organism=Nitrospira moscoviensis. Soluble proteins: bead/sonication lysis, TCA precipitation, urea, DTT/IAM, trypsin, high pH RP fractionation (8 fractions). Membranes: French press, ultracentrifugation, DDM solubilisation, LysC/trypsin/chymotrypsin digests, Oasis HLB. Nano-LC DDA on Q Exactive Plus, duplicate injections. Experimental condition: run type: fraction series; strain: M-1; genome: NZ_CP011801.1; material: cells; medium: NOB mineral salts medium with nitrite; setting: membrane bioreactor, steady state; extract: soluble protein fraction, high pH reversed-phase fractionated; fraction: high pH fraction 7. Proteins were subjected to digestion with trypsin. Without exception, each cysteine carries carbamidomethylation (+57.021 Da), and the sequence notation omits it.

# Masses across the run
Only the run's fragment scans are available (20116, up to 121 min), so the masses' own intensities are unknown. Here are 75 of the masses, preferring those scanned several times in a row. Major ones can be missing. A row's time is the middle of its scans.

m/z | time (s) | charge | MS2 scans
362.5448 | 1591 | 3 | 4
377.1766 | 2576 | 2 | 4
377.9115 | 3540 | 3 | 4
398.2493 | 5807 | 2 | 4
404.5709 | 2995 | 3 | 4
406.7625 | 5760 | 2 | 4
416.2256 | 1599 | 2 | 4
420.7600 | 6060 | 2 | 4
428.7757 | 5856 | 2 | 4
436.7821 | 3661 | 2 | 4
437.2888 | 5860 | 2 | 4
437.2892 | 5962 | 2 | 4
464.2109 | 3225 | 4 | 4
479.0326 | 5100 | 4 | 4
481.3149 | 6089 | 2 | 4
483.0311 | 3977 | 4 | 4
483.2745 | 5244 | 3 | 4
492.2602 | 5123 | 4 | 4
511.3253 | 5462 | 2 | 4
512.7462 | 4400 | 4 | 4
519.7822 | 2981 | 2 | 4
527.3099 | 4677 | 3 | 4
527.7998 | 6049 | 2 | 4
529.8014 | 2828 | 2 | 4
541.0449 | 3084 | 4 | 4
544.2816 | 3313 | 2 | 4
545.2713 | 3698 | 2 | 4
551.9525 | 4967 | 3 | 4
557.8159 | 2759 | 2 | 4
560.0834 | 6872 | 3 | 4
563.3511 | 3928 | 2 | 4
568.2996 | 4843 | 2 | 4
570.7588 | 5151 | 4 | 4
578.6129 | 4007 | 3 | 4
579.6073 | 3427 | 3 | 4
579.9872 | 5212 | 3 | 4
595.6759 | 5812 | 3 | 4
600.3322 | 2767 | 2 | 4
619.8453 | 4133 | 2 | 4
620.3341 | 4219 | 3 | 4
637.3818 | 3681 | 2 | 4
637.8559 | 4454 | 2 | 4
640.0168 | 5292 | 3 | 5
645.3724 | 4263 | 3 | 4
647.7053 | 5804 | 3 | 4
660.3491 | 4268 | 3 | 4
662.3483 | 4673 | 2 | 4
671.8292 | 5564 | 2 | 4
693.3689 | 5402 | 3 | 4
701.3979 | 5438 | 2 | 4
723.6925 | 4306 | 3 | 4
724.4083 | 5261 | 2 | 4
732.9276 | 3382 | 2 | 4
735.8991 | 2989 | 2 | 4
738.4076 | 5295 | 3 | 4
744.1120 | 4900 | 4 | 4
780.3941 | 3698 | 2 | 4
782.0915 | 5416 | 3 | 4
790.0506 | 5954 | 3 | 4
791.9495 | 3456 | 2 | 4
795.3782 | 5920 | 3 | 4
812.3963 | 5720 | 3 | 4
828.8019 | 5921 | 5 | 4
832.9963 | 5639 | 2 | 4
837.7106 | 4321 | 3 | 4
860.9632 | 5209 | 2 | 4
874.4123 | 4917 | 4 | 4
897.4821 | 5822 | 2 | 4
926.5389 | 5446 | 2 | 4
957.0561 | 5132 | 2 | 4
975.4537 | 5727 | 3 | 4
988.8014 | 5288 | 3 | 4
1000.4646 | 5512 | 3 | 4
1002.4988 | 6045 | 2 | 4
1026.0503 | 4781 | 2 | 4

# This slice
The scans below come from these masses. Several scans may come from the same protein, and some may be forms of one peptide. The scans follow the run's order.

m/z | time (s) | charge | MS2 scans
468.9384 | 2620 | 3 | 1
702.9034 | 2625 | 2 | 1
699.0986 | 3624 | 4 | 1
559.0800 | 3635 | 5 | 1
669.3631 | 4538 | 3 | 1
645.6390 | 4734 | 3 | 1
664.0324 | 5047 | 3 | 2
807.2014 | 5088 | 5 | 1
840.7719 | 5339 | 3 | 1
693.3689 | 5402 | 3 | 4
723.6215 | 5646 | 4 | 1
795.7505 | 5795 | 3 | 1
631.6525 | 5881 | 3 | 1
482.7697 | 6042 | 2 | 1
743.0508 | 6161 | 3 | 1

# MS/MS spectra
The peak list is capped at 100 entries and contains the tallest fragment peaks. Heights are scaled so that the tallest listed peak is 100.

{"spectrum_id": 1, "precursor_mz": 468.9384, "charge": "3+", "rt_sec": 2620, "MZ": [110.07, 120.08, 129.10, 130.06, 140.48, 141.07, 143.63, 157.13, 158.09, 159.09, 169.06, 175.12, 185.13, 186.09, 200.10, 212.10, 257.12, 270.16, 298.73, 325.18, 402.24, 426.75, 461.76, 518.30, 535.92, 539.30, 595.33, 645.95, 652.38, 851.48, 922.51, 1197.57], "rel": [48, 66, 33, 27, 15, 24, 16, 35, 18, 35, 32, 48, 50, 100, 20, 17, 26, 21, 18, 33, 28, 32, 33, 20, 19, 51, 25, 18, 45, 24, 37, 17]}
Peak assignments:
* 175.12 = y1
* 402.24 = y4
* 539.30 = y5
* 270.16 = y5 2+
* 652.38 = y6
* 851.48 = y8
* 922.51 = y9
* 461.76 = y9 2+
* 518.30 = y10 2+
* 186.09 = b2
* 257.12 = b3
* 169.06 = b2-NH3
* 158.09 = a2
* 157.13 = internal AL-CO
* 185.13 = internal AL
* 200.10 = internal AQ
* 110.07 = H immonium
Plausible peptides:
1) ANALLAAQLHGVAR	secure, 99%
From: Phosphoglucomutase (pgm, A0A0K2GD12)

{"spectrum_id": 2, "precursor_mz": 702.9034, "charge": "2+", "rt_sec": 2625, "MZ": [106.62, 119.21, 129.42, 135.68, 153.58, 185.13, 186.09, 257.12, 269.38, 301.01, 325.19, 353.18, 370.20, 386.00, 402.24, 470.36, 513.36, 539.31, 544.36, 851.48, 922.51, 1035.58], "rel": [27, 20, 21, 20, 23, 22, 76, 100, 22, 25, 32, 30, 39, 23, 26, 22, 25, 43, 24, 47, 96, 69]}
The same neutral mass as scan 1, at another charge and at about the same time. The peaks in common include scan 1's b2, b3, y4, y5, y8 and y9.
Peak assignments:
* 402.24 = y4
* 539.31 = y5
* 851.48 = y8
* 922.51 = y9
* 1035.58 = y10
* 186.09 = b2
* 257.12 = b3
* 370.20 = b4
* 353.18 = b4-NH3
* 185.13 = internal AL
Plausible peptides:
1) ANALLAAQLHGVAR	secure, 99%
From: Phosphoglucomutase (pgm, A0A0K2GD12)

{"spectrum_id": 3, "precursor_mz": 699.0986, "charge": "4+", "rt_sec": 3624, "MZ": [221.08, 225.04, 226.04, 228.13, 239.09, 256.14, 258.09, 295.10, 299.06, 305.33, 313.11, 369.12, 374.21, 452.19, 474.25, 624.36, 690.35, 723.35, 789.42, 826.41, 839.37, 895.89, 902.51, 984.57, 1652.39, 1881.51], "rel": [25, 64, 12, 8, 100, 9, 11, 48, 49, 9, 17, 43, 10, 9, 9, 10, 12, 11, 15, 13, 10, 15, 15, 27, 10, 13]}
Peak assignments:
* 374.21 = y3
* 256.14 = y4 2+
* 624.36 = y5
* 826.41 = y7
* 839.37 = y14 2+
* 228.13 = b3
* 789.42 = b8
* 902.51 = b9
* 723.35 = b20 3+
Plausible peptides:
1) AVGPHDVLIVISHCGICHSDIHQAR isolated at M+2	probable, 90%
From: Alcohol dehydrogenase, NADP-dependent (adhC, A0A0K2GIJ3)

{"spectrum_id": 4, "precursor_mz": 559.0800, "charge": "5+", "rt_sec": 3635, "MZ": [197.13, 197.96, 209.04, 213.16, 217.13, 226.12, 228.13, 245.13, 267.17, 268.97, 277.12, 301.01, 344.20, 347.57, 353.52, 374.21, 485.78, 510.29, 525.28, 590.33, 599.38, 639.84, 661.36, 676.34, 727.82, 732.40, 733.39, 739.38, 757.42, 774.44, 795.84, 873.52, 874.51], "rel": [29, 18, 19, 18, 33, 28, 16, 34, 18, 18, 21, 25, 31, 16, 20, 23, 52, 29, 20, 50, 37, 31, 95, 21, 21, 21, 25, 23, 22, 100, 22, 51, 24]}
Peak assignments:
* 374.21 = y3
* 739.38 = y6
* 795.84 = y13 2+
* 228.13 = b3
* 676.34 = b7
Plausible peptides:
1) AVGPHDVLIVISHCGICHSDIHQAR	uncertain, 55%
From: Alcohol dehydrogenase, NADP-dependent (adhC, A0A0K2GIJ3), if the peptide is right

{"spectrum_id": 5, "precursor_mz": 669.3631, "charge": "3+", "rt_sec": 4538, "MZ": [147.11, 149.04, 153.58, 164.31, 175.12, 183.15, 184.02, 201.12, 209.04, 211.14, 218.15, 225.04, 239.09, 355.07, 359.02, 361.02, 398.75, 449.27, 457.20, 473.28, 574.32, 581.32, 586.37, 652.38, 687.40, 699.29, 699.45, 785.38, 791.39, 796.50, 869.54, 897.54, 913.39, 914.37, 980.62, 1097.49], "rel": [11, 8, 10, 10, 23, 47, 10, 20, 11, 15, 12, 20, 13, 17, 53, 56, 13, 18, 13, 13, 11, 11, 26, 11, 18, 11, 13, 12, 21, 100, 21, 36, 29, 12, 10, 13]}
Peak assignments:
* 175.12 = y1
* 473.28 = y4
* 586.37 = y5
* 699.45 = y6
* 796.50 = y7
* 398.75 = y7 2+
* 980.62 = y9
* 699.29 = b7
* 913.39 = b9
* 457.20 = b9 2+
* 1097.49 = b11
Plausible peptides:
1) THAAM(ox)GNVDLALPLLAQVR	secure, 99%
From: Putative Extracellular ligand-binding receptor (NITMOv2_3703, A0A0K2GGK7)

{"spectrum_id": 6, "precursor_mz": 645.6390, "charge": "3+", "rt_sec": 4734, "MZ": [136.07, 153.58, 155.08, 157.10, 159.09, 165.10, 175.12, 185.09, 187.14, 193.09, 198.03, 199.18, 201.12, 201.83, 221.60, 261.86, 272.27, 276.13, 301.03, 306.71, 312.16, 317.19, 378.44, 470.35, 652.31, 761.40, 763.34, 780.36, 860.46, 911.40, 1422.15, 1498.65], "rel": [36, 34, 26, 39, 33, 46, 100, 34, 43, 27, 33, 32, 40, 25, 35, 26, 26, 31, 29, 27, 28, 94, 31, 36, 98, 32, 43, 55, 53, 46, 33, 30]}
Peak assignments:
* 175.12 = y1
* 317.19 = y3
* 652.31 = y6
* 780.36 = y7
* 911.40 = y8
* 276.13 = b2
* 763.34 = y7-NH3
* 136.07 = Y immonium
Plausible peptides:
1) FQTTPSLFTMQGYDAAR isolated at M+1	probable, 90%
From: Putative Extracellular ligand-binding receptor (NITMOv2_3703, A0A0K2GGK7)

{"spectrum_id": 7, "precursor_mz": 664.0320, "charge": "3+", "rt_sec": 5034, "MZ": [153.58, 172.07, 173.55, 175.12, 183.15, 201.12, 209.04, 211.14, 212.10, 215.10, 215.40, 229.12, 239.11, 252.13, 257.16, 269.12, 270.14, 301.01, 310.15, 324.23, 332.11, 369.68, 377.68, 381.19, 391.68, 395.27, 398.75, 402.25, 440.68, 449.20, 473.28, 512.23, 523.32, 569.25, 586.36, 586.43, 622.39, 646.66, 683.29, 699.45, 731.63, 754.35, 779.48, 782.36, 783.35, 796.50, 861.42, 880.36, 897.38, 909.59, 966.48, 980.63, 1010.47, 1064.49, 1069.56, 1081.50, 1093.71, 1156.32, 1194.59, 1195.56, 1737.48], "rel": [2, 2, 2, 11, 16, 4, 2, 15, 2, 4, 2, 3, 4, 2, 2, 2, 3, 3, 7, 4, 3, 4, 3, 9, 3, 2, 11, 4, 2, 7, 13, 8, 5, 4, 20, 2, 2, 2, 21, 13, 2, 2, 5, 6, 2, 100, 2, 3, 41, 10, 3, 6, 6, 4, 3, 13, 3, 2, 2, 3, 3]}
Relative to scan 5, the neutral mass is about 15.99 Da lighter. Recurring here: that scan's y1, y4, y5, y6, y7, y7 2+ and y9. Shifted by that mass, divided by the ion's charge: scan 5's b7 to 683.29, b9 to 897.38, b9 2+ to 449.20, b11 to 1081.50.
Peak assignments:
* 175.12 = y1
* 402.25 = y3
* 473.28 = y4
* 586.36 = y5
* 699.45 = y6
* 796.50 = y7
* 398.75 = y7 2+
* 909.59 = y8
* 980.63 = y9
* 1093.71 = y10
* 239.11 = b2
* 310.15 = b3
* 381.19 = b4
* 512.23 = b5
* 569.25 = b6
* 683.29 = b7
* 782.36 = b8
* 391.68 = b8 2+
* 897.38 = b9
* 449.20 = b9 2+
* 1010.47 = b10
* 1081.50 = b11
* 1194.59 = b12
* 257.16 = y2-NH3
* 779.48 = y7-NH3
* 880.36 = b9-NH3
* 440.68 = b9-NH3 2+
* 1064.49 = b11-NH3
* 172.07 = internal GN
* 183.15 = internal LP-CO
* 201.12 = internal DL-CO
* 211.14 = internal LP
* 215.10 = internal VD
* 229.12 = internal DL
* 324.23 = internal LPL
* 395.27 = internal LALP
* 523.32 = internal PLLAQ
* 622.39 = internal PLLAQV
Plausible peptides:
1) THAAMGNVDLALPLLAQVR	secure, 99%
From: Putative Extracellular ligand-binding receptor (NITMOv2_3703, A0A0K2GGK7)

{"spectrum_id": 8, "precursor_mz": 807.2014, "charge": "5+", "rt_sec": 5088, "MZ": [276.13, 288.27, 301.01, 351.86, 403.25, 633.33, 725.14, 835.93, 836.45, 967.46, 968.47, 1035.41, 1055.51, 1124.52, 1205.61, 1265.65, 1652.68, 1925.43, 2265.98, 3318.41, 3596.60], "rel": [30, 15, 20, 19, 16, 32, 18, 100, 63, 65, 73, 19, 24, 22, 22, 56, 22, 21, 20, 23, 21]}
Peak assignments:
* 1055.51 = y8
* 1265.65 = y10
* 633.33 = y10 2+
* 276.13 = b2
Plausible peptides:
1) QFRGETGAQSSIVPCLDAGLGISHAPDPLTVYLQEM(ox)R isolated at M+2	uncertain, 60%
From: Indoleamine 2,3-dioxygenase (NITMOv2_0702, A0A0K2G855), if the peptide is right

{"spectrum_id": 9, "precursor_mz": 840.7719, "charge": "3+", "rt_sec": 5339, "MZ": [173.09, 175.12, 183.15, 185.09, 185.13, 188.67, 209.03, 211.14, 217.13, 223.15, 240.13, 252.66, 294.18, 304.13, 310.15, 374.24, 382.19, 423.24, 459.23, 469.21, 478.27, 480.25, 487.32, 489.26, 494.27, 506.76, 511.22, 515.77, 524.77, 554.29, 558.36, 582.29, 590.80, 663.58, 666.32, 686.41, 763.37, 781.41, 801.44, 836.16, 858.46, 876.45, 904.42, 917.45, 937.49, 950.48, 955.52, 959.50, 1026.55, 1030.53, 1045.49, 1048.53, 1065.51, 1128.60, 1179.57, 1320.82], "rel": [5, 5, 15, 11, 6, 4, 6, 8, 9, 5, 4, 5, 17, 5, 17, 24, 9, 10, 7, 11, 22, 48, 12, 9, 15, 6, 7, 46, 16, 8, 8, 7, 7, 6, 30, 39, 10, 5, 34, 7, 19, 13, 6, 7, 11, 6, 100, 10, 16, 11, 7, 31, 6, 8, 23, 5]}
Peak assignments:
* 374.24 = y4
* 487.32 = y5
* 558.36 = y6
* 686.41 = y8
* 801.44 = y9
* 858.46 = y10
* 955.52 = y11
* 478.27 = y11 2+
* 1026.55 = y12
* 173.09 = b2
* 310.15 = b3
* 423.24 = b4
* 494.27 = b5
* 666.32 = b7
* 763.37 = b8
* 382.19 = b8 2+
* 876.45 = b9
* 489.26 = b10 2+
* 1048.53 = b11
* 524.77 = b11 2+
* 1179.57 = b12
* 959.50 = b10-H2O
* 480.25 = b10-H2O 2+
* 1030.53 = b11-H2O
* 515.77 = b11-H2O 2+
* 183.15 = internal PI-CO
* 185.13 = internal LA
* 211.14 = internal PI
* 304.13 = internal TAM
* 469.21 = internal PGN(deam)GAA
Plausible peptides:
1) ATHLAGDPITAMLTTAPGN(deam)GAAIGGLK	secure, 99%
From: Phosphoglucomutase (pgm, A0A0K2GD12)

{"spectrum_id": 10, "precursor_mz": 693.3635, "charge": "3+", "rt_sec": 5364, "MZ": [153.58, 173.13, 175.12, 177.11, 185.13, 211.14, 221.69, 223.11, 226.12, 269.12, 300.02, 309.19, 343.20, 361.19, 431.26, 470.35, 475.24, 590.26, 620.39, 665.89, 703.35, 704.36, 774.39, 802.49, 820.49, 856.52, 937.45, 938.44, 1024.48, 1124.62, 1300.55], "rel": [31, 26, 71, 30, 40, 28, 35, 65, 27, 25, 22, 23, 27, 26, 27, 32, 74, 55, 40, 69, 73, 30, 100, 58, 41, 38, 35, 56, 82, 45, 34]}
Peak assignments:
* 175.12 = y1
* 361.19 = y2
* 475.24 = y3
* 590.26 = y4
* 703.35 = y5
* 774.39 = y6
* 937.45 = y7
* 1024.48 = y8
* 620.39 = b6
* 820.49 = b8
* 802.49 = b8-H2O
* 1124.62 = b11-NH3
* 185.13 = internal AL
Plausible peptides:
1) LGRPPVLSYASYALDNWR	secure, 99%
From: Indoleamine 2,3-dioxygenase (NITMOv2_0702, A0A0K2G855)

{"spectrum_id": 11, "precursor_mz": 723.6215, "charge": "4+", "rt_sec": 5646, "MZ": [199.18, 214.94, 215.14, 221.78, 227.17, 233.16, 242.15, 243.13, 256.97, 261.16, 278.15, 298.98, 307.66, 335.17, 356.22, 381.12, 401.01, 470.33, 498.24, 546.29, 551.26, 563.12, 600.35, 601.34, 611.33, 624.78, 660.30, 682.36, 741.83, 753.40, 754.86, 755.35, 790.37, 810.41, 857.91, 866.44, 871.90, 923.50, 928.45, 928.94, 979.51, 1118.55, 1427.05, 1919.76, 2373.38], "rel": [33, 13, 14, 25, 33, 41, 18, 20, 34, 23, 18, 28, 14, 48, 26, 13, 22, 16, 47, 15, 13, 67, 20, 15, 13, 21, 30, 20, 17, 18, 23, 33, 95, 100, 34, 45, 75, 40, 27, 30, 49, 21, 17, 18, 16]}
Peak assignments:
* 278.15 = y2
* 335.17 = y3
* 498.24 = y4
* 611.33 = y5
* 682.36 = y6
* 753.40 = y7
* 810.41 = y8
* 923.50 = y9
* 261.16 = b2
* 754.86 = b13 2+
* 790.37 = b14 2+
* 871.90 = b15 2+
* 928.45 = b16 2+
* 233.16 = a2
* 199.18 = internal LL-CO
* 215.14 = internal LT
* 227.17 = internal LL
* 242.15 = internal LGA
* 755.35 = b13 2+ M+1
Plausible peptides:
1) FLTTAPRPEHQDDAYLLLGAALYGMK	secure, 99%
From: Putative Extracellular ligand-binding receptor (NITMOv2_3703, A0A0K2GGK7)

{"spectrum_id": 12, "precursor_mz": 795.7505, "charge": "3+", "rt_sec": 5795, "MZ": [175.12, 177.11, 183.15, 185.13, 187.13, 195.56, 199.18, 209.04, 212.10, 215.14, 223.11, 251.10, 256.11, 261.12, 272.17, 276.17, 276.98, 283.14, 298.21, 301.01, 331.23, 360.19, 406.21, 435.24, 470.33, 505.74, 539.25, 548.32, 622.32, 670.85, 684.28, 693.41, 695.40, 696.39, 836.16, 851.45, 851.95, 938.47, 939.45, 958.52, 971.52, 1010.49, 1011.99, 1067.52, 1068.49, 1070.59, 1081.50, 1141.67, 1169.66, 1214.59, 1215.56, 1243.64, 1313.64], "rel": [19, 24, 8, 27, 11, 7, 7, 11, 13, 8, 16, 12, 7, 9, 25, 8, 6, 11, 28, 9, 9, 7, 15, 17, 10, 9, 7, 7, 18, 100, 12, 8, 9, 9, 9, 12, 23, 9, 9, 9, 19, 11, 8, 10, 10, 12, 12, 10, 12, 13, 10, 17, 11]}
Peak assignments:
* 175.12 = y1
* 272.17 = y2
* 435.24 = y3
* 548.32 = y4
* 695.40 = y5
* 938.47 = y7
* 1067.52 = y8
* 1214.59 = y9
* 1313.64 = y10
* 971.52 = b9
* 1070.59 = b10
* 1169.66 = b11
* 693.41 = b7-H2O
* 1141.67 = a11
* 360.19 = internal PYV
Plausible peptides:
1) RVGLTPSPYVVFEQDFLYPR isolated at M+2	secure, 99%
From: N-acetyltransferase, GNAT family (NITMOv2_0247, A0A0K2G6T5)

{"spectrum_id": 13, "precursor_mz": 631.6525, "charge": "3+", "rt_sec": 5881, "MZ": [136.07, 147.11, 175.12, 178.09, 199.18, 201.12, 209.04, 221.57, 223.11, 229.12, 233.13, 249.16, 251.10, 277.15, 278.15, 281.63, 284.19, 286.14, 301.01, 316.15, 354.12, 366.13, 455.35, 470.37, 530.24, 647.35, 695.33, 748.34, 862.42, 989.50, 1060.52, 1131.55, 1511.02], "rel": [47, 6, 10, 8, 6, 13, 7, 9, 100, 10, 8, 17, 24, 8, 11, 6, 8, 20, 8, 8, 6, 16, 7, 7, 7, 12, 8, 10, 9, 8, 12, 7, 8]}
Peak assignments:
* 147.11 = y1
* 278.15 = y2
* 530.24 = y4
* 748.34 = y6
* 989.50 = y8
* 1060.52 = y9
* 1131.55 = y10
* 251.10 = b2
* 366.13 = b3
* 223.11 = a2
* 201.12 = internal DI-CO
* 229.12 = internal DI
* 284.19 = internal IGL
* 286.14 = internal DIG
* 136.07 = Y immonium
Plausible peptides:
1) SYDIGLIAAQLAFHDMK	secure, 99%
From: Putative Extracellular ligand-binding receptor (NITMOv2_3703, A0A0K2GGK7)

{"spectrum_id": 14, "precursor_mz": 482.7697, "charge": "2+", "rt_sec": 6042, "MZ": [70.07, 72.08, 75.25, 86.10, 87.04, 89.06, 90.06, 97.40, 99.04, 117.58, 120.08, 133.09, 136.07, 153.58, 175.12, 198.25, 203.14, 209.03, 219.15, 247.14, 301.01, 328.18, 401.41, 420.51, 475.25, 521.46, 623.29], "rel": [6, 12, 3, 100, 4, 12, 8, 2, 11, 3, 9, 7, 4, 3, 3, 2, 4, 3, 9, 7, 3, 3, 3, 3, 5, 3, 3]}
Peak assignments:
* 90.06 = y1
* 203.14 = y2
* 247.14 = b2
* 475.25 = b4
* 219.15 = a2
* 328.18 = internal VID
* 72.08 = V immonium
* 86.10 = L/I immonium
* 120.08 = F immonium
Plausible peptides:
1) FVIDLSSLA	probable, 95%
From: Alcohol dehydrogenase, NADP-dependent (adhC, A0A0K2GIJ3)

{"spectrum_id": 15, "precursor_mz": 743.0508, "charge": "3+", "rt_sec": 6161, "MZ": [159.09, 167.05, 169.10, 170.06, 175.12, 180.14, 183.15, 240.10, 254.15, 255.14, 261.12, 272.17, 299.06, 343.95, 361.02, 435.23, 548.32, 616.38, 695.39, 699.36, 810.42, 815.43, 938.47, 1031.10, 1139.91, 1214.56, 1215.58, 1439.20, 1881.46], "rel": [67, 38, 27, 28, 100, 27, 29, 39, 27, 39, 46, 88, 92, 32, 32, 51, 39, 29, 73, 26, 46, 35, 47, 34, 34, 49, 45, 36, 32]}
Peak assignments:
* 175.12 = y1
* 272.17 = y2
* 435.23 = y3
* 548.32 = y4
* 695.39 = y5
* 810.42 = y6
* 938.47 = y7
* 1214.56 = y9
* 815.43 = b8
* 255.14 = y2-NH3
* 261.12 = internal PY
Plausible peptides:
1) VGLTPSPYVVFEQDFLYPR	probable, 90%
From: N-acetyltransferase, GNAT family (NITMOv2_0247, A0A0K2G6T5)

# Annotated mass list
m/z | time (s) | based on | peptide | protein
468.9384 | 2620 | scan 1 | ANALLAAQLHGVAR | pgm
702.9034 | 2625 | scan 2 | ANALLAAQLHGVAR | pgm
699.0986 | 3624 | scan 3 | AVGPHDVLIVISHCGICHSDIHQAR isolated at M+2 | adhC
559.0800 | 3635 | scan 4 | AVGPHDVLIVISHCGICHSDIHQAR (uncertain) | adhC, if the peptide is right
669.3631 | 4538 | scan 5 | THAAM(ox)GNVDLALPLLAQVR | Putative Extracellular ligand-binding receptor (A0A0K2GGK7)
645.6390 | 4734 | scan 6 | FQTTPSLFTMQGYDAAR isolated at M+1 | Putative Extracellular ligand-binding receptor (A0A0K2GGK7)
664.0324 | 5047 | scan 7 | THAAMGNVDLALPLLAQVR | Putative Extracellular ligand-binding receptor (A0A0K2GGK7)
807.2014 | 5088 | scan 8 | QFRGETGAQSSIVPCLDAGLGISHAPDPLTVYLQEM(ox)R isolated at M+2 (uncertain) | Indoleamine 2,3-dioxygenase (A0A0K2G855), if the peptide is right
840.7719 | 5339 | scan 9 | ATHLAGDPITAMLTTAPGN(deam)GAAIGGLK | pgm
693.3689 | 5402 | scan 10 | LGRPPVLSYASYALDNWR | Indoleamine 2,3-dioxygenase (A0A0K2G855)
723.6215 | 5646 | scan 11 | FLTTAPRPEHQDDAYLLLGAALYGMK | Putative Extracellular ligand-binding receptor (A0A0K2GGK7)
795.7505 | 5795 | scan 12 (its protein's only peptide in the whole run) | RVGLTPSPYVVFEQDFLYPR isolated at M+2 | N-acetyltransferase, GNAT family (A0A0K2G6T5) (rests on one peptide)
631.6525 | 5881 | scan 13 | SYDIGLIAAQLAFHDMK | Putative Extracellular ligand-binding receptor (A0A0K2GGK7)
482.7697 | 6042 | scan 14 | FVIDLSSLA | adhC
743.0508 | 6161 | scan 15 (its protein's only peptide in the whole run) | VGLTPSPYVVFEQDFLYPR | N-acetyltransferase, GNAT family (A0A0K2G6T5) (rests on one peptide)

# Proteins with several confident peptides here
- Scans 1, 2 and 9: 2 peptides of Phosphoglucomutase (pgm, A0A0K2GD12). These scans cover residues 177-190 and 471-497 of its 547 residues.
- Scans 3 and 14: 2 peptides of Alcohol dehydrogenase, NADP-dependent (adhC, A0A0K2GIJ3). These scans cover residues 25-49 and 339-347 of its 347 residues. Scan 4 may belong here too.
- Scans 5, 6, 7, 11 and 13: 4 peptides of Putative Extracellular ligand-binding receptor (NITMOv2_3703, A0A0K2GGK7). These scans cover residues 71-96, 128-146, 509-525 and 576-592 of its 651 residues.
- Scans 12 and 15: 2 peptides of N-acetyltransferase, GNAT family (NITMOv2_0247, A0A0K2G6T5). These scans cover residues 128-147 of its 158 residues.